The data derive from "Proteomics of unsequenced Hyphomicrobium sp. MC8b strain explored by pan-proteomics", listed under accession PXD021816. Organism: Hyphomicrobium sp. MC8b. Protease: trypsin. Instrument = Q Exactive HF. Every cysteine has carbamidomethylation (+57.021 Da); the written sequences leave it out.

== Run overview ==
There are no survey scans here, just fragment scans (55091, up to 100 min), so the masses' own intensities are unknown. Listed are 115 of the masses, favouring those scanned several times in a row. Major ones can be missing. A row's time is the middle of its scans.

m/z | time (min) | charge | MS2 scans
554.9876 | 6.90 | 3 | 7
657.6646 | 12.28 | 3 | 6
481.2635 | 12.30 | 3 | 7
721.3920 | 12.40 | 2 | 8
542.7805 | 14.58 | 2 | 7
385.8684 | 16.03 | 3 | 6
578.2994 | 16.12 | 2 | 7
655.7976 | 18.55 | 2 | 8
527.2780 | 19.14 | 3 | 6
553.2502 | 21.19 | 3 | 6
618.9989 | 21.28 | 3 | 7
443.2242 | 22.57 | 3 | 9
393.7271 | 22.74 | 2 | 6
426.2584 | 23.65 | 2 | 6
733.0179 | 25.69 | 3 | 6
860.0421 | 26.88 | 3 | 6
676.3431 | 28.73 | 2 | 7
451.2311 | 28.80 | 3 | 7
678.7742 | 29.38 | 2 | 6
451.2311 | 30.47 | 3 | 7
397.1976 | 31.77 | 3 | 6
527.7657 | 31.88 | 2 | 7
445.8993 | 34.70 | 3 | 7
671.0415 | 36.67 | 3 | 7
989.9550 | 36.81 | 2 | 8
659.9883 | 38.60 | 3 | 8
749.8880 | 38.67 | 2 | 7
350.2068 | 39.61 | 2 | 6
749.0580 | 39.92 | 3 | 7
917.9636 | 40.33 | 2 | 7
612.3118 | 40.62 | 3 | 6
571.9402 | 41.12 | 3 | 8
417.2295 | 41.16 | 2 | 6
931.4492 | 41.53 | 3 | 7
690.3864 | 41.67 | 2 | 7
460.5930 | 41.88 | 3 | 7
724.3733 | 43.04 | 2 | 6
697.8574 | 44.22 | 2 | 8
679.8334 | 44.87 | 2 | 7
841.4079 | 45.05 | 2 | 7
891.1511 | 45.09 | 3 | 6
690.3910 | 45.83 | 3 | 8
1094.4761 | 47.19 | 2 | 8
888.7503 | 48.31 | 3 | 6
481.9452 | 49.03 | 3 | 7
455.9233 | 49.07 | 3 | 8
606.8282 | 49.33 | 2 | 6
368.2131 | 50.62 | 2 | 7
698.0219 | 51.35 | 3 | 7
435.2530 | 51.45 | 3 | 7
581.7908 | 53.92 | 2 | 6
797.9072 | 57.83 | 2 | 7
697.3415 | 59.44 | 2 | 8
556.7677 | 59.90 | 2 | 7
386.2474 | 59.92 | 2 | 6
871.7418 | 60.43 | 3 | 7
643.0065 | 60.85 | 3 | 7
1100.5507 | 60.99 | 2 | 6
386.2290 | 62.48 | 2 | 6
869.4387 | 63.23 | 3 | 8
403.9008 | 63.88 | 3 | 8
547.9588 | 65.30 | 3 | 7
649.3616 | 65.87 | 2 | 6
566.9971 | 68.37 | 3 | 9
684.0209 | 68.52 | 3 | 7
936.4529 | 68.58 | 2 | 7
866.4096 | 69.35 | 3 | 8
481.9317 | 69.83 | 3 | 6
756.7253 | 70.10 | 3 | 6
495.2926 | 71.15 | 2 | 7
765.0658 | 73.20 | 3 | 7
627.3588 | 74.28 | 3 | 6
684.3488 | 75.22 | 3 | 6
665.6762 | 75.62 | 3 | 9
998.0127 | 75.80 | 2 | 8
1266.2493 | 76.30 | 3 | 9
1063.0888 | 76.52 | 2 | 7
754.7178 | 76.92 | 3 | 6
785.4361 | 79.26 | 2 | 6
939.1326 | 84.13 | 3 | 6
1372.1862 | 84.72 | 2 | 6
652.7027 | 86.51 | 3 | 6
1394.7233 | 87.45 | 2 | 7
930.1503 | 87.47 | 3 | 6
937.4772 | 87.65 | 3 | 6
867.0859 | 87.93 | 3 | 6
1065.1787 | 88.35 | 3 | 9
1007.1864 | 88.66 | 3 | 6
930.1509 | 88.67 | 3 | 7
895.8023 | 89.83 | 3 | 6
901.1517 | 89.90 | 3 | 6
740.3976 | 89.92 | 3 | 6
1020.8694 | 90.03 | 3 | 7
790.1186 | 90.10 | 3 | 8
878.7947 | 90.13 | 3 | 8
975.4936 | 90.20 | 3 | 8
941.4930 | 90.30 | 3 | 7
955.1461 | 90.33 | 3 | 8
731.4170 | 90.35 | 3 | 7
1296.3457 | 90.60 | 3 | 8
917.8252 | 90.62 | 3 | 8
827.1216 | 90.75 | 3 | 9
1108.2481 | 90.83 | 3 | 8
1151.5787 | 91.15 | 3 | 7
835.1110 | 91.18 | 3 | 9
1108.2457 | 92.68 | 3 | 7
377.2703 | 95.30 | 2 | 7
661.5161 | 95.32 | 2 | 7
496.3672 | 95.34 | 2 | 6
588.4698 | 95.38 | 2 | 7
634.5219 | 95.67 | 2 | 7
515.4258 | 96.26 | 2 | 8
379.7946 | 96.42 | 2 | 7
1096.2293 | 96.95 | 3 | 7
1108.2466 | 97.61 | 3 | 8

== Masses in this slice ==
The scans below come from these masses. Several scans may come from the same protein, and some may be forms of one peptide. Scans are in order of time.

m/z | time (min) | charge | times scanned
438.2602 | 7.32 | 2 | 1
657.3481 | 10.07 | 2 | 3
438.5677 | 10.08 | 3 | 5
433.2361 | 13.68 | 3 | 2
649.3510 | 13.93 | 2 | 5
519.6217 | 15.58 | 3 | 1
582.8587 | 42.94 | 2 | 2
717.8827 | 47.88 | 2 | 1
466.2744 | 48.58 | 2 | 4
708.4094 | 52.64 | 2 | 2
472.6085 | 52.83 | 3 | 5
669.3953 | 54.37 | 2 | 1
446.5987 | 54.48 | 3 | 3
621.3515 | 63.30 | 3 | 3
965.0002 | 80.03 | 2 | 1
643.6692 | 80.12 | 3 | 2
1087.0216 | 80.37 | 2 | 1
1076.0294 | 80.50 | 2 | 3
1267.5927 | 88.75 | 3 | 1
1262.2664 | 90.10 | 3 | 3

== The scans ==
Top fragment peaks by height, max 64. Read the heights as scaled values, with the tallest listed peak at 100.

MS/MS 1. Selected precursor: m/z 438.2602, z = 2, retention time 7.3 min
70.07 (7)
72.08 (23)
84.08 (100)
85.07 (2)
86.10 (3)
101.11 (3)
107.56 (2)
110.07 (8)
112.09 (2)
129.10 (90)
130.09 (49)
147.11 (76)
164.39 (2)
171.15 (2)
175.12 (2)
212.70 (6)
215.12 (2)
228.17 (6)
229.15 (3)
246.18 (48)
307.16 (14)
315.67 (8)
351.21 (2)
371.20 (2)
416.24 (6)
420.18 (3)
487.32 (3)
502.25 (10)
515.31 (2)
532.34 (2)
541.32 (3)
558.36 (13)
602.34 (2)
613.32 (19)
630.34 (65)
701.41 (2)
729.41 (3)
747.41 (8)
Assigned peaks: 84.08 [Imm-K-NH3], 129.10 [y(1)-H2O], 147.11 [y(1)], 630.34 [b(5)], 130.09 [y(1)-NH3], 246.18 [y(2)], 72.08 [Imm-V], 613.32 [b(5)-NH3], 307.16 [b(5)-NH3 2+], 502.25 [int MRVD], 747.41 [y(6)], 315.67 [b(5) 2+], 228.17 [y(2)-H2O], 416.24 [b(3)], 229.15 [y(2)-NH3], 101.11 [a(1)], 487.32 [a(4)], 729.41 [b(6)], 515.31 [b(4)], 112.09 [Imm-R-NH3], 371.20 [int RVD], 602.34 [a(5)]
Assignment: KMRVDVK (confidence 99%)

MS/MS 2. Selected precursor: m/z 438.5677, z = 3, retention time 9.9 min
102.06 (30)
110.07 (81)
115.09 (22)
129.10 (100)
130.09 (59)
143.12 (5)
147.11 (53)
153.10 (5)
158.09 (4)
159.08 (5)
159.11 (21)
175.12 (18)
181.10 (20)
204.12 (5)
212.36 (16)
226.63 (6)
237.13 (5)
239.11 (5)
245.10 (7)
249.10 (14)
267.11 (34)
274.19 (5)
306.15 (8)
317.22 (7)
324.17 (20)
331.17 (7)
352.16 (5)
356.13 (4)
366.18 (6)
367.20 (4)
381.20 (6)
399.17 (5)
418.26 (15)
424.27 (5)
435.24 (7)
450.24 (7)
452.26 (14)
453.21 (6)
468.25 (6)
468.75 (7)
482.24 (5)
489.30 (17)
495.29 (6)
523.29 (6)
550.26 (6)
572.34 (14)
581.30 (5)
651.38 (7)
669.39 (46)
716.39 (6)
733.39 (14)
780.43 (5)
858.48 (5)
Assigned peaks: 129.10 [y(1)-H2O], 110.07 [Imm-H], 130.09 [y(1)-NH3], 147.11 [y(1)], 669.39 [y(7)-CH4SO], 102.06 [Imm-E], 159.11 [y(3) 2+], 324.17 [int SVH], 489.30 [y(5)], 418.26 [y(4)], 572.34 [y(6)-CH4SO], 733.39 [y(7)], 452.26 [b(4)], 306.15 [int SVH-H2O], 331.17 [b(6)-NH3 2+], 435.24 [b(4)-NH3], 317.22 [y(3)], 366.18 [int VHE], 226.63 [b(4) 2+], 453.21 [int SVHE], 581.30 [b(5)], 424.27 [a(4)], 367.20 [y(7) 2+]
Assignment: KSVHEPM[Oxidation]ATGLK (confidence 99%)

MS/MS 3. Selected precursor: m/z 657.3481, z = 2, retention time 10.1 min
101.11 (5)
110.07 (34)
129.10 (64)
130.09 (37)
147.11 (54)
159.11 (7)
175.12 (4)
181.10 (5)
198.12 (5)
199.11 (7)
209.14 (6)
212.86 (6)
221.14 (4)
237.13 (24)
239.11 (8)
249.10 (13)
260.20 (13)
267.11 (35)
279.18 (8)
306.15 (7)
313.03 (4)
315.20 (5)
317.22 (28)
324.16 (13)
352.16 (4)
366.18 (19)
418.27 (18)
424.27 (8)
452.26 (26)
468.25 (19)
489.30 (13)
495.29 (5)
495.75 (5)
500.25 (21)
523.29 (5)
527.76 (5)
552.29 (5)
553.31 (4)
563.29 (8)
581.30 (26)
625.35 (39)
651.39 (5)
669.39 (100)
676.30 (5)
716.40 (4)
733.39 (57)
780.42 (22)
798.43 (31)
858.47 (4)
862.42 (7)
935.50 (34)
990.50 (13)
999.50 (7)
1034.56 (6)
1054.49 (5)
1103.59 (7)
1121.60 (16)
The same neutral mass as scan 2, at another charge and at about the same time. The peaks in common include that scan's b(4), b(5), y(1), y(3), y(4), y(5) and y(7).
Assigned peaks: 669.39 [y(7)-CH4SO], 129.10 [y(1)-H2O], 733.39 [y(7)], 147.11 [y(1)], 625.35 [precursor-CH4SO 2+], 130.09 [y(1)-NH3], 267.11 [int HE], 110.07 [Imm-H], 798.43 [y(8)-CH4SO], 317.22 [y(3)], 452.26 [b(4)], 581.30 [b(5)], 237.13 [int VH], 500.25 [y(9) 2+], 366.18 [int VHE], 468.25 [y(9)-CH4SO 2+], 418.27 [y(4)], 1121.60 [y(11)-CH4SO], 324.16 [int SVH], 249.10 [int HE-H2O], 489.30 [y(5)], 990.50 [b(10)-CH4SO], 260.20 [y(2)], 563.29 [b(5)-H2O], 424.27 [a(4)], 239.11 [int HE-CO], 862.42 [y(8)], 999.50 [y(9)], 199.11 [b(2)-NH3], 306.15 [int SVH-H2O], 209.14 [int VH-CO], 1034.56 [y(10)-CH4SO], 527.76 [b(10) 2+], 315.20 [b(3)], 198.12 [b(2)-H2O], 101.11 [a(1)], 1054.49 [b(10)], 553.31 [a(5)]
Assignment: KSVHEPM[Oxidation]ATGLK (confidence 99%)

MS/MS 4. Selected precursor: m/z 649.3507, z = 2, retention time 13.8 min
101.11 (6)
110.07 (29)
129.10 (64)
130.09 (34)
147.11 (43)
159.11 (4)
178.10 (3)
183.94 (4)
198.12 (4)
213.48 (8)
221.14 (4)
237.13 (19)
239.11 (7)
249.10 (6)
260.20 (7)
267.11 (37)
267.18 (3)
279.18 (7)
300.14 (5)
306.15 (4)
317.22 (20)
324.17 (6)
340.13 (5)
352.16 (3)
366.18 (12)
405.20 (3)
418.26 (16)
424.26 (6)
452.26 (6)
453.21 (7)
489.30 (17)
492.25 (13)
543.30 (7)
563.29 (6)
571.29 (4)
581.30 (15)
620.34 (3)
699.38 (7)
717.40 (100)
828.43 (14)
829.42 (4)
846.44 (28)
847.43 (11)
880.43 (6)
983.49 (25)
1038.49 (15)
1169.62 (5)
Relative to scan 2, the neutral mass is about 15.99 Da lighter. Recurring here: that scan's b(4), b(5), y(1), y(3), y(4) and y(5). Shifted by that mass: scan 2's y(7) to 717.40.
Assigned peaks: 717.40 [y(7)], 129.10 [y(1)-H2O], 147.11 [y(1)], 267.11 [int HE], 130.09 [y(1)-NH3], 110.07 [Imm-H], 846.44 [y(8)], 983.49 [y(9)], 317.22 [y(3)], 237.13 [int VH], 489.30 [y(5)], 418.26 [y(4)], 1038.49 [b(10)], 581.30 [b(5)], 828.43 [y(8)-H2O], 492.25 [y(9) 2+], 366.18 [int VHE], 260.20 [y(2)], 699.38 [y(7)-H2O], 239.11 [int HE-CO], 453.21 [int SVHE], 324.17 [int SVH], 424.26 [a(4)], 101.11 [a(1)], 452.26 [b(4)], 563.29 [b(5)-H2O], 249.10 [int HE-H2O], 880.43 [b(8)], 1169.62 [y(11)], 300.14 [int PMA], 198.12 [b(2)-H2O], 829.42 [y(8)-NH3], 571.29 [int PMATGL], 306.15 [int SVH-H2O], 620.34 [y(6)], 405.20 [b(7) 2+]
Assignment: KSVHEPMATGLK (confidence 99%)

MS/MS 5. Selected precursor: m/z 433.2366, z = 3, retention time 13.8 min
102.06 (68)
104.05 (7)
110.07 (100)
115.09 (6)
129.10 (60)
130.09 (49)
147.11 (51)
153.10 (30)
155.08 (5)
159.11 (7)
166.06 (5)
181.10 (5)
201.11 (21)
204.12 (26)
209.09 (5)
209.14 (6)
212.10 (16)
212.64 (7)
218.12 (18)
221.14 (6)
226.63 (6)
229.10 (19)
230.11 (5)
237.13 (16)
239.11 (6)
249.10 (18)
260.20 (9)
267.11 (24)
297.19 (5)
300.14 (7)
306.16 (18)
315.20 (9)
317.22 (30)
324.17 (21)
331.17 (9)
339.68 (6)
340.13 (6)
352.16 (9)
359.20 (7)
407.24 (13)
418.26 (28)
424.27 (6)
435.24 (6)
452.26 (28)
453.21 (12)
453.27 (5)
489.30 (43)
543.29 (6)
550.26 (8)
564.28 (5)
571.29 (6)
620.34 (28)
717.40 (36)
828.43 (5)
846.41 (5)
Same neutral mass as scan 4, at another charge and at about the same time. Shared peaks include that scan's b(4), y(1), y(2), y(3), y(4), y(5), y(6) and y(7).
Assigned peaks: 110.07 [Imm-H], 102.06 [Imm-E], 129.10 [y(1)-H2O], 147.11 [y(1)], 130.09 [y(1)-NH3], 489.30 [y(5)], 717.40 [y(7)], 317.22 [y(3)], 418.26 [y(4)], 452.26 [b(4)], 620.34 [y(6)], 267.11 [int HE], 201.11 [int PM-CO], 324.17 [int SVH], 229.10 [int PM], 249.10 [int HE-H2O], 306.16 [int SVH-H2O], 218.12 [b(4)-NH3 2+], 212.10 [int ATG-H2O], 237.13 [int VH], 453.21 [int SVHE], 315.20 [b(3)], 331.17 [b(6)-NH3 2+], 260.20 [y(2)], 159.11 [y(3) 2+], 300.14 [int PMA], 359.20 [y(7) 2+], 104.05 [Imm-M], 209.14 [int VH-CO], 226.63 [b(4) 2+], 424.27 [a(4)], 435.24 [b(4)-NH3], 339.68 [b(6) 2+], 571.29 [int PMATGL], 239.11 [int HE-CO], 564.28 [b(5)-NH3], 297.19 [b(3)-H2O], 828.43 [y(8)-H2O], 230.11 [int ATG]
Assignment: KSVHEPMATGLK (confidence 99%)

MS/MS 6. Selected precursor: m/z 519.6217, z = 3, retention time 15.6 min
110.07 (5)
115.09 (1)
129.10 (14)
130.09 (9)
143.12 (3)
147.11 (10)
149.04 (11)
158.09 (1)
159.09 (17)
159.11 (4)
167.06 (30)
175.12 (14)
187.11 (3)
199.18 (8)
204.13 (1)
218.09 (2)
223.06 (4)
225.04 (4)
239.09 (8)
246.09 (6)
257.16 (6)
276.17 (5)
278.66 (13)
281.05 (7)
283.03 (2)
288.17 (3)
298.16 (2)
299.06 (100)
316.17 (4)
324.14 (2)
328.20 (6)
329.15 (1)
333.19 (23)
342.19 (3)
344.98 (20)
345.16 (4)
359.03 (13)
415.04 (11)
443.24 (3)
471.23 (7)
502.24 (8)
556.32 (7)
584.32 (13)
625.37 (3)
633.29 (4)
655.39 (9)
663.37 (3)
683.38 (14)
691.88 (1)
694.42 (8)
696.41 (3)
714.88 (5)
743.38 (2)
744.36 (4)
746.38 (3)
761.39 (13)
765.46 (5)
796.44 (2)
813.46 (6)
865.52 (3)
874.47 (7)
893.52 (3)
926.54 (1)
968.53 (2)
Assigned peaks: 333.19 [b(6)-H2O 2+], 129.10 [y(1)-H2O], 683.38 [b(6)], 584.32 [b(5)], 761.39 [y(7)], 147.11 [y(1)], 130.09 [y(1)-NH3], 655.39 [a(6)], 556.32 [a(5)], 471.23 [b(4)], 874.47 [y(8)], 744.36 [y(7)-NH3], 187.11 [y(2)-NH3], 443.24 [a(4)], 342.19 [b(3)], 968.53 [b(9)], 743.38 [y(7)-H2O], 158.09 [a(2)], 204.13 [y(2)]
Assignment: GQRELVIGDRQTGK (confidence 99%)

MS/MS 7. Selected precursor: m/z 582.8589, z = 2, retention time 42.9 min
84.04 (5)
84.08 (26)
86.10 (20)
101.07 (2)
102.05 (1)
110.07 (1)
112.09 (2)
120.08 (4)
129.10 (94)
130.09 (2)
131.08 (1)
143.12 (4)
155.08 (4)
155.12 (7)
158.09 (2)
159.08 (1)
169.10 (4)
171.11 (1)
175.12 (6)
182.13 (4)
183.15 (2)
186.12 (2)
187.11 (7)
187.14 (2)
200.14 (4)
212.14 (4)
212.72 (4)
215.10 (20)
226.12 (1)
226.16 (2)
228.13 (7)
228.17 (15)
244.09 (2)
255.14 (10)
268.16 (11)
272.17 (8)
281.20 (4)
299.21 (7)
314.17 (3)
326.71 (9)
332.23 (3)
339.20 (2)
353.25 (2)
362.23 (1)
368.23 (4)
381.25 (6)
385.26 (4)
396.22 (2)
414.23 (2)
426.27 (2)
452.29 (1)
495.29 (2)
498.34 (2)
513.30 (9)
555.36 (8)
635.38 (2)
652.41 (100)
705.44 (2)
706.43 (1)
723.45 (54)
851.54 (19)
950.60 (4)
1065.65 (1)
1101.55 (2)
Assigned peaks: 652.41 [y(6)], 723.45 [y(7)], 84.08 [Imm-K-NH3], 86.10 [Imm-L/I], 215.10 [b(2)], 851.54 [y(8)], 228.17 [int VK], 268.16 [int PGI], 255.14 [y(2)-NH3], 326.71 [y(6) 2+], 513.30 [b(5)], 555.36 [y(5)], 272.17 [y(2)], 187.11 [a(2)], 299.21 [int VKA], 175.12 [y(1)], 381.25 [int PGIL], 169.10 [int AP], 155.08 [int PG], 385.26 [y(3)], 143.12 [int GI-CO], 950.60 [y(9)], 368.23 [y(3)-NH3], 200.14 [int KA], 314.17 [b(3)], 414.23 [int DVKA], 635.38 [y(6)-NH3], 339.20 [int APGI], 495.29 [b(5)-H2O], 426.27 [y(8) 2+], 158.09 [y(1)-NH3], 498.34 [y(4)], 112.09 [Imm-R-NH3], 706.43 [y(7)-NH3], 171.11 [int GI], 1065.65 [y(10)], 226.12 [int APG], 362.23 [y(7) 2+]
Assignment: VDVKAPGILPR (confidence 99%)

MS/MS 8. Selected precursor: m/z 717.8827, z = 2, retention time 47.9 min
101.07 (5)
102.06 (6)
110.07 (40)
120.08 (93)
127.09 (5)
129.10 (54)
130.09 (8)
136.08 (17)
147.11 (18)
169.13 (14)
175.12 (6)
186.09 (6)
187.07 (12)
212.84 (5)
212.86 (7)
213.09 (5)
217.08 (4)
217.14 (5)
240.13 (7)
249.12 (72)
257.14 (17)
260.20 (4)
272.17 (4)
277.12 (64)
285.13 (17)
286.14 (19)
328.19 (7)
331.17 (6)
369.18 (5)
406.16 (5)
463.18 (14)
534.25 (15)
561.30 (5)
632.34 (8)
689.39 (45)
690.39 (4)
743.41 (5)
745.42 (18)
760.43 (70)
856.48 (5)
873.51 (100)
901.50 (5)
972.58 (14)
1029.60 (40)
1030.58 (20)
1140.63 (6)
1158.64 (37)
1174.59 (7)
Assigned peaks: 873.51 [y(8)], 120.08 [Imm-F], 249.12 [a(2)], 760.43 [y(7)], 277.12 [b(2)], 129.10 [y(1)-H2O], 689.39 [y(6)], 1029.60 [y(10)], 1158.64 [y(11)], 286.14 [int Q[Deamidated]GV], 147.11 [y(1)], 463.18 [b(4)], 972.58 [y(9)], 187.07 [int Q[Deamidated]G], 130.09 [y(1)-NH3], 1140.63 [y(11)-H2O], 102.06 [Imm-E], 406.16 [b(3)], 217.08 [int SE]
Assignment: FEQ[Deamidated]GVLAGLRSEK (confidence 99%)

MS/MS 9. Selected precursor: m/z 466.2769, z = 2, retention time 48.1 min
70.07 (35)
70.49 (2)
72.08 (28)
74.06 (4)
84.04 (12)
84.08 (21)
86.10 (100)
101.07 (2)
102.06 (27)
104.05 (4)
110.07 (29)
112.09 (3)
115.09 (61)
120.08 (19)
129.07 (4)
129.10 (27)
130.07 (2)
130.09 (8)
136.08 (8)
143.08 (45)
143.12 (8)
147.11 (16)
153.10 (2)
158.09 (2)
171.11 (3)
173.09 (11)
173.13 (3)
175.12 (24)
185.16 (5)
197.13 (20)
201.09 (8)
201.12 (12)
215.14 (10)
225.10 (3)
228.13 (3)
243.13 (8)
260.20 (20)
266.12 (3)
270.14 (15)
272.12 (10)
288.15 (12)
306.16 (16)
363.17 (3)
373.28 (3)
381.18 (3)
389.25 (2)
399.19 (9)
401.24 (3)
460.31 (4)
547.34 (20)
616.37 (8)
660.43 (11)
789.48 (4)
Assigned peaks: 86.10 [Imm-L/I], 115.09 [a(2)], 143.08 [b(2)], 129.10 [y(1)-H2O], 102.06 [Imm-E], 84.08 [Imm-K-NH3], 547.34 [y(5)], 260.20 [y(2)], 147.11 [y(1)], 270.14 [int ISS-H2O], 288.15 [int ISS], 84.04 [Imm-E-H2O], 201.12 [int IS], 660.43 [y(6)], 173.09 [int AE-CO], 272.12 [b(3)], 215.14 [int EI-CO], 130.09 [y(1)-NH3], 243.13 [int EI], 201.09 [int AE], 460.31 [y(4)], 789.48 [y(7)], 373.28 [y(3)], 401.24 [int ISSI], 173.13 [int IS-CO]
Assignment: AAEISSILK (confidence 99%)

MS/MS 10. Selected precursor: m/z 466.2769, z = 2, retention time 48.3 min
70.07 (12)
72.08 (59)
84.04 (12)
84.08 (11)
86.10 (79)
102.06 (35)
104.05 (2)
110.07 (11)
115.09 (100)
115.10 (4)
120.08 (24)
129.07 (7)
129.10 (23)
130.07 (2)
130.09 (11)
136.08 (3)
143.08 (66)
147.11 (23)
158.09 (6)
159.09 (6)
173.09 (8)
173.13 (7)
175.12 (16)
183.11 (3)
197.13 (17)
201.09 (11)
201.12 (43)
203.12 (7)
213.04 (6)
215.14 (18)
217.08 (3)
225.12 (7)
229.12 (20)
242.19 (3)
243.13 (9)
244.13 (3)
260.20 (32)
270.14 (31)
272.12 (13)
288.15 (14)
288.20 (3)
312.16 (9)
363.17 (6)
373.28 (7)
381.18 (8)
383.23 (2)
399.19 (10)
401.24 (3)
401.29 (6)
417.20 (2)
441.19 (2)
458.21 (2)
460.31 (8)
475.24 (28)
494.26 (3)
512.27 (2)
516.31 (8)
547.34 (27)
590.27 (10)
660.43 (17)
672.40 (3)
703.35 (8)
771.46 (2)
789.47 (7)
The same precursor as scan 9 and at about the same time. The peaks in common include scan 9's b(3), y(1), y(2), y(3), y(4), y(5), y(6) and y(7).
Assigned peaks: 115.09 [a(2)], 86.10 [Imm-L/I], 143.08 [b(2)], 201.12 [int IS], 102.06 [Imm-E], 260.20 [y(2)], 270.14 [int ISS-H2O], 547.34 [y(5)], 129.10 [y(1)-H2O], 147.11 [y(1)], 215.14 [int EI-CO], 660.43 [y(6)], 288.15 [int ISS], 272.12 [b(3)], 84.04 [Imm-E-H2O], 84.08 [Imm-K-NH3], 130.09 [y(1)-NH3], 243.13 [int EI], 460.31 [y(4)], 789.47 [y(7)], 173.13 [int IS-CO], 225.12 [int EI-H2O], 373.28 [y(3)], 183.11 [int IS-H2O], 401.24 [int ISSI], 242.19 [y(2)-H2O], 244.13 [a(3)], 417.20 [int EISS], 771.46 [y(7)-H2O]
Assignment: AAEISSILK (confidence 99%)

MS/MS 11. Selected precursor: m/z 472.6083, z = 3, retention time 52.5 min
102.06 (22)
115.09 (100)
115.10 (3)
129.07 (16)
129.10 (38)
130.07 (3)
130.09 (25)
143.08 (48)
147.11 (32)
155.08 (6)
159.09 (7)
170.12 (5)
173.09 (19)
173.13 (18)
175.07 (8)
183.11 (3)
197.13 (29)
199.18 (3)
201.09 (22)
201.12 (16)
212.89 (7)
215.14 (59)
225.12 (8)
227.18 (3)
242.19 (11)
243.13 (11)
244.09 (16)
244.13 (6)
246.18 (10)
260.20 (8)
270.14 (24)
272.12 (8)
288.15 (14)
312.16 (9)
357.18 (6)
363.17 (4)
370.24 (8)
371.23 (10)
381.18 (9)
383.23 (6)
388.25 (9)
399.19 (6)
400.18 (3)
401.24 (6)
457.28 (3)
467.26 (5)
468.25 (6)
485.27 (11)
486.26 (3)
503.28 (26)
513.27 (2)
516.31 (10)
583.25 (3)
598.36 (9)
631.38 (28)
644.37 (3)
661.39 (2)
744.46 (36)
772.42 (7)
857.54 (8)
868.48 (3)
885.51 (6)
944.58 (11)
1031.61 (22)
Compared with scan 9, the neutral mass is about 484.26 Da heavier. The peaks in common include that scan's b(2), b(3), y(1) and y(2). Shifted by that mass: that scan's y(3) to 857.54 (y(7) here), y(4) to 944.58 (y(8) here), y(5) to 1031.61 (y(9) here).
Assigned peaks: 115.09 [a(2)], 215.14 [int EI-CO], 143.08 [b(2)], 129.10 [y(1)-H2O], 744.46 [y(6)], 147.11 [y(1)], 631.38 [y(5)], 503.28 [y(4)], 130.09 [y(1)-NH3], 270.14 [int ISS-H2O], 102.06 [Imm-E], 201.09 [int AE], 1031.61 [y(9)], 173.09 [int AE-CO], 173.13 [int IS-CO], 244.09 [int DQ], 201.12 [int IS], 288.15 [int ISS], 242.19 [y(2)-H2O], 485.27 [y(4)-H2O], 243.13 [int EI], 944.58 [y(8)], 516.31 [y(9) 2+], 371.23 [y(3)-NH3], 388.25 [y(3)], 857.54 [y(7)], 225.12 [int EI-H2O], 370.24 [y(3)-H2O], 175.07 [int SS], 260.20 [y(2)], 272.12 [b(3)], 401.24 [int ISSI], 357.18 [int DQI], 244.13 [a(3)], 183.11 [int IS-H2O], 199.18 [int IL-CO], 457.28 [b(9) 2+], 227.18 [int IL]
Assignment: AAEISSILKDQIK (confidence 99%)

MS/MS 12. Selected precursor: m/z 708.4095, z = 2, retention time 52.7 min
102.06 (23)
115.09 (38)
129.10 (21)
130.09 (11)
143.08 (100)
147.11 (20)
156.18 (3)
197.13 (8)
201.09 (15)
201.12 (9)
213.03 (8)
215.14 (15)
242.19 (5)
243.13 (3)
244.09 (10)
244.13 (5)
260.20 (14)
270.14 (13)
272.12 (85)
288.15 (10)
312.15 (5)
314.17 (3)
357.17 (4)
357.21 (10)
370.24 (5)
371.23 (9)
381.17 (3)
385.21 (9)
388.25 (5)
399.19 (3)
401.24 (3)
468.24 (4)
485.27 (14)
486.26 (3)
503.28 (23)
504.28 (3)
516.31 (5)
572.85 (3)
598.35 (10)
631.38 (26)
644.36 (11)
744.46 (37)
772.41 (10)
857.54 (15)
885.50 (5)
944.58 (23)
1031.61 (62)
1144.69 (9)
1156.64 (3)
Same neutral mass as scan 11, at another charge and at about the same time. Recurring here: that scan's y(3), y(4), y(5), y(6), y(7), y(8), y(9) and y(9) 2+.
Assigned peaks: 143.08 [b(2)], 272.12 [b(3)], 1031.61 [y(9)], 115.09 [a(2)], 744.46 [y(6)], 631.38 [y(5)], 944.58 [y(8)], 503.28 [y(4)], 102.06 [Imm-E], 129.10 [y(1)-H2O], 147.11 [y(1)], 215.14 [int EI-CO], 201.09 [int AE], 857.54 [y(7)], 485.27 [y(4)-H2O], 260.20 [y(2)], 270.14 [int ISS-H2O], 130.09 [y(1)-NH3], 288.15 [int ISS], 357.21 [a(4)], 244.09 [int DQ], 385.21 [b(4)], 1144.69 [y(10)], 201.12 [int IS], 371.23 [y(3)-NH3], 516.31 [y(9) 2+], 242.19 [y(2)-H2O], 388.25 [y(3)], 244.13 [a(3)], 243.13 [int EI], 572.85 [y(10) 2+], 314.17 [int AEI], 401.24 [int ISSI]
Assignment: AAEISSILKDQIK (confidence 99%)

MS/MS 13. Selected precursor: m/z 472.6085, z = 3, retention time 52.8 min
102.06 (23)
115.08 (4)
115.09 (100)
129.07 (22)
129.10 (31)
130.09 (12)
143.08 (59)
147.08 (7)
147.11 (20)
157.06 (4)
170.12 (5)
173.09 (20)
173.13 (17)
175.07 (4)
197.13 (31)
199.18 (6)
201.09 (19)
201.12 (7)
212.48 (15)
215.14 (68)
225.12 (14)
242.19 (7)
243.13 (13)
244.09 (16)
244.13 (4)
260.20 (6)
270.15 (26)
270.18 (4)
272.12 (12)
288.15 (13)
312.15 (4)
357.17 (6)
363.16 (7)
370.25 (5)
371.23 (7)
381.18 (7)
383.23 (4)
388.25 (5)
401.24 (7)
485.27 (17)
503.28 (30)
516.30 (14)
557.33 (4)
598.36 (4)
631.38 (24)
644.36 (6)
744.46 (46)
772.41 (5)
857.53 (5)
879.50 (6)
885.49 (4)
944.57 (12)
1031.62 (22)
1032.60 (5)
The same precursor as scan 11 and at about the same time. The peaks in common include that scan's y(3), y(4), y(5), y(6), y(7), y(8), y(9) and y(9) 2+.
Assigned peaks: 115.09 [a(2)], 215.14 [int EI-CO], 143.08 [b(2)], 744.46 [y(6)], 129.10 [y(1)-H2O], 503.28 [y(4)], 270.15 [int ISS-H2O], 631.38 [y(5)], 102.06 [Imm-E], 1031.62 [y(9)], 147.11 [y(1)], 173.09 [int AE-CO], 201.09 [int AE], 173.13 [int IS-CO], 485.27 [y(4)-H2O], 244.09 [int DQ], 225.12 [int EI-H2O], 516.30 [y(9) 2+], 243.13 [int EI], 288.15 [int ISS], 130.09 [y(1)-NH3], 944.57 [y(8)], 272.12 [b(3)], 401.24 [int ISSI], 147.08 [int SS-CO], 201.12 [int IS], 371.23 [y(3)-NH3], 242.19 [y(2)-H2O], 357.17 [int DQI], 260.20 [y(2)], 370.25 [y(3)-H2O], 388.25 [y(3)], 857.53 [y(7)], 244.13 [a(3)], 157.06 [int SS-H2O], 175.07 [int SS]
Assignment: AAEISSILKDQIK (confidence 99%)

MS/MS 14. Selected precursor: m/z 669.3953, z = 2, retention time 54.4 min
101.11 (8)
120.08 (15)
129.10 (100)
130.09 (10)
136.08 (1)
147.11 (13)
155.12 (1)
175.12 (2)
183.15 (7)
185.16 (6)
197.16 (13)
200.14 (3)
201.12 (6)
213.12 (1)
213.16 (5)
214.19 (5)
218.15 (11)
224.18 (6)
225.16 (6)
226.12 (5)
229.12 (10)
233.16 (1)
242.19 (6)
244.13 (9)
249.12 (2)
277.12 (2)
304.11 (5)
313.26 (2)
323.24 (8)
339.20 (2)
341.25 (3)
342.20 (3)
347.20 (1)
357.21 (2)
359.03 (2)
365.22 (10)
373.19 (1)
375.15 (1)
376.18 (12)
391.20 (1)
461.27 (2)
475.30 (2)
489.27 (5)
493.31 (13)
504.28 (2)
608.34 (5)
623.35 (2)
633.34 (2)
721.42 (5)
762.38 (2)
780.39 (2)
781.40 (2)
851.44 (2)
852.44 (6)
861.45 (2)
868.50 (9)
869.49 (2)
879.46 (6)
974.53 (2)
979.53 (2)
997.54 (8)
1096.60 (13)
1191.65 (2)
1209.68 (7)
Assigned peaks: 129.10 [y(1)-H2O], 120.08 [Imm-F], 1096.60 [y(9)], 147.11 [y(1)], 493.31 [y(4)], 376.18 [int VEF], 218.15 [y(2)], 130.09 [y(1)-NH3], 365.22 [y(3)], 229.12 [int VE], 244.13 [int DK], 868.50 [y(7)], 997.54 [y(8)], 101.11 [a(1)], 323.24 [b(3)-H2O], 1209.68 [y(10)], 224.18 [b(2)-H2O], 225.16 [b(2)-NH3], 201.12 [y(2)-NH3], 242.19 [b(2)], 185.16 [int LV-CO], 608.34 [y(5)], 721.42 [y(6)], 213.16 [int LV], 489.27 [int LVEF], 214.19 [a(2)], 200.14 [y(2)-H2O], 341.25 [b(3)], 342.20 [int LVE], 277.12 [int EF], 504.28 [int FLDK], 357.21 [b(6)-NH3 2+], 313.26 [a(3)], 979.53 [y(8)-H2O], 249.12 [int EF-CO], 475.30 [y(4)-H2O], 1191.65 [b(10)], 391.20 [int DKF]
Assignment: KLVEFLDKFAK (confidence 99%)

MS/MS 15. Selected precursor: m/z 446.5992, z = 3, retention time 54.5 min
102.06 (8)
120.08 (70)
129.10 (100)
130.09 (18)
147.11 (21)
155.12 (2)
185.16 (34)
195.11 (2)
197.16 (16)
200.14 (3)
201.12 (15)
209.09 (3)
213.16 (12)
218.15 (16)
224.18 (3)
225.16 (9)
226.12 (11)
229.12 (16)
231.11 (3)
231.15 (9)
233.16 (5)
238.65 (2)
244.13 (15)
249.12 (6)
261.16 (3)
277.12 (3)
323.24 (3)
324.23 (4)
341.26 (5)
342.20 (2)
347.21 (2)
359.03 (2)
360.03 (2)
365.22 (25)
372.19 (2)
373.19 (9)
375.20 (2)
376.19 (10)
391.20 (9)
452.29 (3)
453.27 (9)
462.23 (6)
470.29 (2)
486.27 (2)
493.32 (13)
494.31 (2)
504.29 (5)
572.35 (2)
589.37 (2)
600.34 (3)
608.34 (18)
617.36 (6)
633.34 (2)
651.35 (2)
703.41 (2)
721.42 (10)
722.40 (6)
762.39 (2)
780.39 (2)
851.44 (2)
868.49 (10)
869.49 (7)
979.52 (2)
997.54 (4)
Same neutral mass as scan 14, in a different charge state and at about the same time. The peaks in common include that scan's y(1), y(2), y(3), y(4), y(5), y(6), y(7) and y(8).
Assigned peaks: 129.10 [y(1)-H2O], 120.08 [Imm-F], 185.16 [int LV-CO], 365.22 [y(3)], 147.11 [y(1)], 130.09 [y(1)-NH3], 608.34 [y(5)], 218.15 [y(2)], 229.12 [int VE], 244.13 [int DK], 201.12 [y(2)-NH3], 493.32 [y(4)], 213.16 [int LV], 868.49 [y(7)], 721.42 [y(6)], 376.19 [int VEF], 453.27 [b(4)-NH3], 225.16 [b(2)-NH3], 391.20 [int DKF], 102.06 [Imm-E], 617.36 [b(5)], 462.23 [int DKFA], 249.12 [int EF-CO], 233.16 [int FL-CO], 341.26 [b(3)], 324.23 [b(3)-NH3], 997.54 [y(8)], 600.34 [b(5)-NH3], 277.12 [int EF], 224.18 [b(2)-H2O], 452.29 [b(4)-H2O], 323.24 [b(3)-H2O], 261.16 [int FL], 200.14 [y(2)-H2O], 347.21 [y(3)-H2O], 470.29 [b(4)], 238.65 [y(4)-NH3 2+], 589.37 [a(5)], 342.20 [int LVE], 979.52 [y(8)-H2O], 703.41 [y(6)-H2O]
Assignment: KLVEFLDKFAK (confidence 99%)

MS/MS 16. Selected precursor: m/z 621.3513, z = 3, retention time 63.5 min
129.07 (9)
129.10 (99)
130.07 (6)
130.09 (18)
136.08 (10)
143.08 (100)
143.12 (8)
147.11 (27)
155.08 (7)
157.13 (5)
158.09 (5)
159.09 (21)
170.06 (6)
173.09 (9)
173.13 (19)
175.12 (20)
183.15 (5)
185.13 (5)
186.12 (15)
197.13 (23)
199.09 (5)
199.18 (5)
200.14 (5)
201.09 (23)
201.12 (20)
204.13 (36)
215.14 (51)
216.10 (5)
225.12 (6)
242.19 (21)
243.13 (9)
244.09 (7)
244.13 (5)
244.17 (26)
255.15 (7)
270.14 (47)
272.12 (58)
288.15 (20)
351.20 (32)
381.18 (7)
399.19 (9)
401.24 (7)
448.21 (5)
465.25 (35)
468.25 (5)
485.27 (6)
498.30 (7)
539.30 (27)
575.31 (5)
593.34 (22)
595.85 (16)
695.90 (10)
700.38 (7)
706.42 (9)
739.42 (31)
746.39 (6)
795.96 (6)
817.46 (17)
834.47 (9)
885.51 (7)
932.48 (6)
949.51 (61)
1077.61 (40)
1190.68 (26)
Against scan 12, the neutral mass is about 446.23 Da heavier. Recurring here: that scan's b(2), b(3) and y(1). Moved by the same mass: scan 12's y(2) to 706.42 (y(6) here), y(3) to 834.47 (y(7) here), y(4) to 949.51 (y(8) here), y(5) to 1077.61 (y(9) here), y(6) to 1190.68 (y(10) here).
Assigned peaks: 143.08 [b(2)], 129.10 [y(1)-H2O], 949.51 [y(8)], 272.12 [b(3)], 215.14 [int EI-CO], 270.14 [int ISS-H2O], 1077.61 [y(9)], 204.13 [y(2)], 465.25 [y(4)], 351.20 [y(3)], 739.42 [y(13) 2+], 147.11 [y(1)], 539.30 [y(9) 2+], 1190.68 [y(10)], 201.09 [int AE], 593.34 [y(5)], 242.19 [int LK], 201.12 [int IS], 288.15 [int ISS], 173.13 [int IS-CO], 130.09 [y(1)-NH3], 817.46 [y(7)-NH3], 595.85 [y(10) 2+], 186.12 [y(2)-H2O], 695.90 [y(12) 2+], 173.09 [int AE-CO], 834.47 [y(7)], 706.42 [y(6)], 243.13 [int EI], 244.09 [int DQ], 401.24 [int ISSI], 485.27 [int LKDQ], 225.12 [int EI-H2O], 795.96 [y(14) 2+], 932.48 [y(8)-NH3], 244.13 [a(3)], 216.10 [int DQ-CO], 448.21 [y(4)-NH3]
Assignment: AAEISSILKDQIKNFGK (confidence 99%)

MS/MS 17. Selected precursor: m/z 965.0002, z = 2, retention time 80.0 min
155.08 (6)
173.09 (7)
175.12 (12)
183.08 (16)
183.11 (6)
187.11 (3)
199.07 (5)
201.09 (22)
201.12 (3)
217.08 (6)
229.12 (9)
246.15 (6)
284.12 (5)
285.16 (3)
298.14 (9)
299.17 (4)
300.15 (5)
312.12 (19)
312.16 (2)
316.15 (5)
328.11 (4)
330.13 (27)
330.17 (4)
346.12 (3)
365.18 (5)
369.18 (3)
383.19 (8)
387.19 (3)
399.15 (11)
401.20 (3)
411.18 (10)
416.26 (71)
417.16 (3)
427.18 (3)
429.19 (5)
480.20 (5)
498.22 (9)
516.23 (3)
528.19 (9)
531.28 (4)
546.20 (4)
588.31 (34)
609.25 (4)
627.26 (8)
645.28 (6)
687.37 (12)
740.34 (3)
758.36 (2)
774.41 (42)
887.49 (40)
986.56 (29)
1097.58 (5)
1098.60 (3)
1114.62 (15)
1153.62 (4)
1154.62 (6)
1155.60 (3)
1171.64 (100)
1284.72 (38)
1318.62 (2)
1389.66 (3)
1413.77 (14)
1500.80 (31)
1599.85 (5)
Assigned peaks: 1171.64 [y(12)], 416.26 [y(4)], 774.41 [y(8)], 887.49 [y(9)], 1284.72 [y(13)], 588.31 [y(6)], 1500.80 [y(15)], 986.56 [y(10)], 330.13 [b(3)], 201.09 [b(2)], 312.12 [b(3)-H2O], 183.08 [b(2)-H2O], 1114.62 [y(11)], 1413.77 [y(14)], 687.37 [y(7)], 175.12 [y(1)], 411.18 [b(4)-H2O], 298.14 [int EVS-H2O], 229.12 [int EV], 498.22 [b(5)-H2O], 627.26 [b(6)-H2O], 173.09 [a(2)], 1154.62 [y(12)-NH3], 645.28 [b(6)], 246.15 [y(2)], 183.11 [int LS-H2O], 217.08 [int SE], 199.07 [int SE-H2O], 316.15 [int EVS], 1097.58 [y(11)-NH3], 1599.85 [y(16)], 300.15 [int AEV], 330.17 [int SEI], 1153.62 [y(12)-H2O], 531.28 [y(5)], 299.17 [int IGQ], 187.11 [int VS], 516.23 [b(5)], 387.19 [int AEVS], 201.12 [int LS], 740.34 [b(7)-H2O], 285.16 [int GQV], 312.16 [int SEI-H2O], 758.36 [b(7)]
Assignment: EAEVSEIGQVLSVGDGIAR (confidence 99%)

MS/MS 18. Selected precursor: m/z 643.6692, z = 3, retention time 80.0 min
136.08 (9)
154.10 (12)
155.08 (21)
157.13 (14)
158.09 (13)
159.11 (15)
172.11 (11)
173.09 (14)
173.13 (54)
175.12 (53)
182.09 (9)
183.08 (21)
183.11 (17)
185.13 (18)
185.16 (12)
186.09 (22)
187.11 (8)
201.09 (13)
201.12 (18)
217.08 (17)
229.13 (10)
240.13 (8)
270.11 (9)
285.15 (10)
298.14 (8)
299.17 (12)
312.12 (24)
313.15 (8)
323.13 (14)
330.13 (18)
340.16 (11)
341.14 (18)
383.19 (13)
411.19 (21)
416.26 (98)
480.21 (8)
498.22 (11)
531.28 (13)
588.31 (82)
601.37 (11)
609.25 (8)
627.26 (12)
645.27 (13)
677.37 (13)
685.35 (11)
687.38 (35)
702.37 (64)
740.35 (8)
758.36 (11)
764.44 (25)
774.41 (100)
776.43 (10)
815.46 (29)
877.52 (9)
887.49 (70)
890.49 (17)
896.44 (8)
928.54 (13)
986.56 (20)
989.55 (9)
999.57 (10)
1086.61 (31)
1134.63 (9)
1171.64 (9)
The same neutral mass as scan 17, at another charge and at about the same time. The peaks in common include scan 17's y(4), y(5), y(6), y(7), y(8), y(9), y(10) and y(12).
Assigned peaks: 774.41 [y(8)], 416.26 [y(4)], 588.31 [y(6)], 887.49 [y(9)], 173.13 [int LS-CO], 175.12 [y(1)], 687.38 [y(7)], 312.12 [b(3)-H2O], 186.09 [int GQ], 183.08 [b(2)-H2O], 411.19 [b(4)-H2O], 986.56 [y(10)], 330.13 [b(3)], 201.12 [int LS], 185.13 [int IA], 183.11 [int LS-H2O], 217.08 [int SE], 159.11 [int VS-CO], 157.13 [int IA-CO], 173.09 [a(2)], 158.09 [y(1)-NH3], 201.09 [b(2)], 645.27 [b(6)], 531.28 [y(5)], 299.17 [int IGQ], 627.26 [b(6)-H2O], 758.36 [b(7)], 498.22 [b(5)-H2O], 285.15 [int GQV], 229.13 [y(2)-NH3], 1171.64 [y(12)], 740.35 [b(7)-H2O], 187.11 [int VS]
Assignment: EAEVSEIGQVLSVGDGIAR (confidence 99%)

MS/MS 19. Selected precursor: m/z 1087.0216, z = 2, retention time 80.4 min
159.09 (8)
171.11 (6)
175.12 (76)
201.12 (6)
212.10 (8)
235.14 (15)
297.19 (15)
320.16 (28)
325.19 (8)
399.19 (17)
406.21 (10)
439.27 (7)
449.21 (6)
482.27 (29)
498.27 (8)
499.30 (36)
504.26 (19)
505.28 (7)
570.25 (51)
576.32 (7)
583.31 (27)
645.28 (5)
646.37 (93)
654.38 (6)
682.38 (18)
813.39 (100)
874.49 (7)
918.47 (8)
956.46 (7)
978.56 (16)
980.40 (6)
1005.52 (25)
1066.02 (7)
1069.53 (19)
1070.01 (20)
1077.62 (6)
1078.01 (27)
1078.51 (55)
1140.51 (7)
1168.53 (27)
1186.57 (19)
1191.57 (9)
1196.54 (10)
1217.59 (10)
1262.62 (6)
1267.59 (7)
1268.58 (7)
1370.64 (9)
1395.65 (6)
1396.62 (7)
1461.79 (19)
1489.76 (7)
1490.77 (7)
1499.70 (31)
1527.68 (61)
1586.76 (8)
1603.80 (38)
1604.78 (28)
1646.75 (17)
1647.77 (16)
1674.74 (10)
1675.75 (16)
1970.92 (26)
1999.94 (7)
Assigned peaks: 646.37 [y(6)], 175.12 [y(1)], 1527.68 [b(14)], 1078.51 [precursor-NH3 2+], 570.25 [b(5)], 1603.80 [y(15)], 499.30 [y(5)], 482.27 [y(5)-NH3], 320.16 [b(3)], 1168.53 [b(11)], 1078.01 [precursor-H2O 2+], 1005.52 [y(9)], 1646.75 [a(15)], 1675.75 [b(15) iso1], 235.14 [a(2)], 1674.74 [b(15)], 1191.57 [y(11)], 325.19 [int PGGI], 212.10 [int PGG], 1586.76 [y(15)-NH3], 874.49 [y(8)], 1490.77 [y(14) iso1], 1489.76 [y(14)], 171.11 [int GL], 1262.62 [y(12)]
Assignment: VYGLDNVQAGEMVEFPGGIR with a sodium ion in place of a proton (+21.982 Da) (unlocalised) (confidence 90%)

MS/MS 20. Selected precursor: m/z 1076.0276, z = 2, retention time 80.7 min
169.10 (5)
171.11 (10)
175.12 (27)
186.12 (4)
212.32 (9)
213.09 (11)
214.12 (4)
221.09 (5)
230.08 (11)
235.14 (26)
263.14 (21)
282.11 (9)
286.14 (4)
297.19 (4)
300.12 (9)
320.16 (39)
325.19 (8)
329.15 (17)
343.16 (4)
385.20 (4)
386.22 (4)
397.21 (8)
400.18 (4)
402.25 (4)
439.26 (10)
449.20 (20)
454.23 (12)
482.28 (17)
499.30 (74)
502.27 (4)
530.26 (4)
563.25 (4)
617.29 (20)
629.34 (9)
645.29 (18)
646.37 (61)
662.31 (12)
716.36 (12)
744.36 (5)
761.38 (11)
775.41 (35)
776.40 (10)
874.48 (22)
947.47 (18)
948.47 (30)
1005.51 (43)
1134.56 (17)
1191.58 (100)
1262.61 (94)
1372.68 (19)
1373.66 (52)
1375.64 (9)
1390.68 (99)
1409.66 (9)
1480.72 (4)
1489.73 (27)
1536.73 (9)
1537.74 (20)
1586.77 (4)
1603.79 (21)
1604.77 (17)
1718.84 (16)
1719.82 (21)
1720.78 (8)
Against scan 19, this peptide measures about 21.99 Da lighter. The peaks in common include that scan's y(5), y(6), y(8), y(9), y(11), y(12), y(14) and y(15).
Assigned peaks: 1191.58 [y(11)], 1390.68 [y(13)], 1262.61 [y(12)], 499.30 [y(5)], 646.37 [y(6)], 1373.66 [y(13)-NH3], 1005.51 [y(9)], 320.16 [b(3)], 775.41 [y(7)], 175.12 [y(1)], 1489.73 [y(14)], 235.14 [a(2)], 874.48 [y(8)], 1603.79 [y(15)], 263.14 [b(2)], 449.20 [int YGLD], 1372.68 [y(13)-H2O], 645.29 [b(6)-NH3], 329.15 [int DNV], 1134.56 [y(10)], 1718.84 [y(16)], 662.31 [b(6)], 761.38 [b(7)], 230.08 [int DN], 171.11 [int GL], 629.34 [y(6)-NH3], 325.19 [int PGGI], 744.36 [b(7)-NH3], 221.09 [int YG], 402.25 [y(4)], 400.18 [int GLDN], 1586.77 [y(15)-NH3], 343.16 [int LDN], 530.26 [b(5)-H2O], 286.14 [int GLD], 214.12 [int NV], 186.12 [int NV-CO]
Assignment: VYGLDNVQAGEMVEFPGGIR (confidence 99%)

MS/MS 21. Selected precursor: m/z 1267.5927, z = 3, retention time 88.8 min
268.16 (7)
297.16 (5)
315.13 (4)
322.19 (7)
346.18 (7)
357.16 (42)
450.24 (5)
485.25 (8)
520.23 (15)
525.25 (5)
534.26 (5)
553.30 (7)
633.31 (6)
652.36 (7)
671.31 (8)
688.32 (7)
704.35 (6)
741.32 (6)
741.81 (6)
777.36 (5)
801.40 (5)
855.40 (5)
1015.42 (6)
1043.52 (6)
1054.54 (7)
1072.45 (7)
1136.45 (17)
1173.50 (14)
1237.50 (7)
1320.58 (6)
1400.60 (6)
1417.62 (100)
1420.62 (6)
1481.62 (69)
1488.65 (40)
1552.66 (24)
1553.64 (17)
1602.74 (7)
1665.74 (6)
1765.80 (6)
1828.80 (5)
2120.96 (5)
Assigned peaks: 1417.62 [y(12)-CH4SO], 1481.62 [y(12)], 357.16 [int PMQ], 1552.66 [y(13)], 1136.45 [y(9)], 520.23 [int PMQY], 1173.50 [y(10)-CH4SO], 671.31 [y(5)], 485.25 [y(3)], 346.18 [int PFT], 1237.50 [y(10)], 322.19 [y(2)], 741.81 [y(12) 2+ iso1], 1665.74 [y(14)], 741.32 [y(12) 2+], 534.26 [b(5)], 525.25 [int PAPMQ], 855.40 [y(7)-CH4SO], 2120.96 [y(18)-CH4SO], 1828.80 [y(15)]
Assignment: GALEYSIVVAATASDPAPMQYLAPFTGCTM[Oxidation]GEYFR (confidence 90%)

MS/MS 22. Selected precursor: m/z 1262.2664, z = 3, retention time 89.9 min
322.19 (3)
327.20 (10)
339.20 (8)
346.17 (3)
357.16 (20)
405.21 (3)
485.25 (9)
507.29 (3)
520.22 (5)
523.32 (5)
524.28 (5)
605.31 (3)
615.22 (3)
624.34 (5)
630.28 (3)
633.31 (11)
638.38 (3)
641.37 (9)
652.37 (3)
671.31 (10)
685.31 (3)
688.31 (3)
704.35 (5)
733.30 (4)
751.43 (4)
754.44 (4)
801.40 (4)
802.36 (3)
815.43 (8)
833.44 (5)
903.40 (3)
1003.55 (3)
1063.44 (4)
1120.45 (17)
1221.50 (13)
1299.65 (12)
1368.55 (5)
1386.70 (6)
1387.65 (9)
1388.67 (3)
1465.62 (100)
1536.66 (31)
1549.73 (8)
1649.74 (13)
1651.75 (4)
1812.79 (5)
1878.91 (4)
Compared with scan 21, the neutral mass is about 15.98 Da lighter. Shared peaks include that scan's y(2), y(3) and y(5). Shifted by that mass: that scan's y(9) to 1120.45, y(10) to 1221.50, y(12) to 1465.62, y(13) to 1536.66, y(14) to 1649.74.
Assigned peaks: 1465.62 [y(12)], 1536.66 [y(13)], 357.16 [int PMQ], 1120.45 [y(9)], 1649.74 [y(14)], 1221.50 [y(10)], 633.31 [int PMQYL], 671.31 [y(5)], 485.25 [y(3)], 815.43 [b(8)-H2O], 833.44 [b(8)], 1812.79 [y(15)], 1368.55 [y(11)], 520.22 [int PMQY], 733.30 [y(12) 2+], 1063.44 [y(8)], 322.19 [y(2)], 346.17 [int PFT], 688.31 [int PAPMQY], 903.40 [y(7)], 1003.55 [b(10)], 802.36 [y(6)], 405.21 [int QYL]
Assignment: GALEYSIVVAATASDPAPMQYLAPFTGCTMGEYFR (confidence 90%)

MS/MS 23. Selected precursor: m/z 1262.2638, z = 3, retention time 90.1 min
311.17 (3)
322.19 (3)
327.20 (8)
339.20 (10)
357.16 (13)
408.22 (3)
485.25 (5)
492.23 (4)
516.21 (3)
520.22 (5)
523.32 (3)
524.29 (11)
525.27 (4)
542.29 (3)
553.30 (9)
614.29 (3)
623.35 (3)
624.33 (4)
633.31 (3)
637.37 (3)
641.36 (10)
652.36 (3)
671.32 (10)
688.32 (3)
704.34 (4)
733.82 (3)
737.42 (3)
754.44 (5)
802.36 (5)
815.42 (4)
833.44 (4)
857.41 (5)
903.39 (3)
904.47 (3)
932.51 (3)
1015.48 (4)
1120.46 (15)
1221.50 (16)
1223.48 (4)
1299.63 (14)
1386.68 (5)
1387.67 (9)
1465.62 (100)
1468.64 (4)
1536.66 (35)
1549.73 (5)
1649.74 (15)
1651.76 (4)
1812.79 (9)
Same precursor as scan 22 and at about the same time. Recurring here: that scan's y(6), y(7), y(9), y(10), y(12), y(13), y(14) and y(15).
Assigned peaks: 1465.62 [y(12)], 1536.66 [y(13)], 1221.50 [y(10)], 1120.46 [y(9)], 1649.74 [y(14)], 357.16 [int PMQ], 671.32 [y(5)], 1812.79 [y(15)], 802.36 [y(6)], 485.25 [y(3)], 520.22 [int PMQY], 704.34 [int PMQYLA], 833.44 [b(8)], 815.42 [b(8)-H2O], 932.51 [b(9)], 614.29 [y(4)], 903.39 [y(7)], 633.31 [int PMQYL], 322.19 [y(2)]
Assignment: GALEYSIVVAATASDPAPMQYLAPFTGCTMGEYFR (confidence 90%)

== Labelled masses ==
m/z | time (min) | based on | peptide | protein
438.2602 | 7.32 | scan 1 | KMRVDVK | atpA
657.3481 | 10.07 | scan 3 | KSVHEPM[Oxidation]ATGLK | atpA
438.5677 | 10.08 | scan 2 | KSVHEPM[Oxidation]ATGLK | atpA
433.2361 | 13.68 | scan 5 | KSVHEPMATGLK | atpA
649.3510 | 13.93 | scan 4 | KSVHEPMATGLK | atpA
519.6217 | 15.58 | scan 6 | GQRELVIGDRQTGK | atpA
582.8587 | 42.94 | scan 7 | VDVKAPGILPR | atpA
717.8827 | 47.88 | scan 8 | FEQ[Deamidated]GVLAGLRSEK | a variant or close relative of atpA
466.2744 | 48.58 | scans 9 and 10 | AAEISSILK | atpA
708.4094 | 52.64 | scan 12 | AAEISSILKDQIK | atpA
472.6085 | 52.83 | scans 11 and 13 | AAEISSILKDQIK | atpA
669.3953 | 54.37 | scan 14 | KLVEFLDKFAK | a variant or close relative of atpA
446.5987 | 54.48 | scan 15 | KLVEFLDKFAK | a variant or close relative of atpA
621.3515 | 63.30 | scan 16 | AAEISSILKDQIKNFGK | atpA
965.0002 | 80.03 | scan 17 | EAEVSEIGQVLSVGDGIAR | atpA
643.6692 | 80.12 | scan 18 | EAEVSEIGQVLSVGDGIAR | atpA
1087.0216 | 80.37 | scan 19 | VYGLDNVQAGEMVEFPGGIR with a sodium ion in place of a proton (+21.982 Da) (unlocalised) | atpA
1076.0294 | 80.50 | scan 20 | VYGLDNVQAGEMVEFPGGIR | atpA
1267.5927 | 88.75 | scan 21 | GALEYSIVVAATASDPAPMQYLAPFTGCTM[Oxidation]GEYFR | a variant or close relative of atpA
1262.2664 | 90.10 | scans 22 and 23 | GALEYSIVVAATASDPAPMQYLAPFTGCTMGEYFR | a variant or close relative of atpA

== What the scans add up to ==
- Scans 1, 2, 3, 4, 5, 6, 7, 8, 9, 10, 11, 12, 13, 14, 15, 16, 17, 18, 19, 20, 21, 22 and 23: 12 peptides of ATP synthase subunit alpha (atpA, N0BI75, Hyphomicrobium denitrificans) or of its close relatives.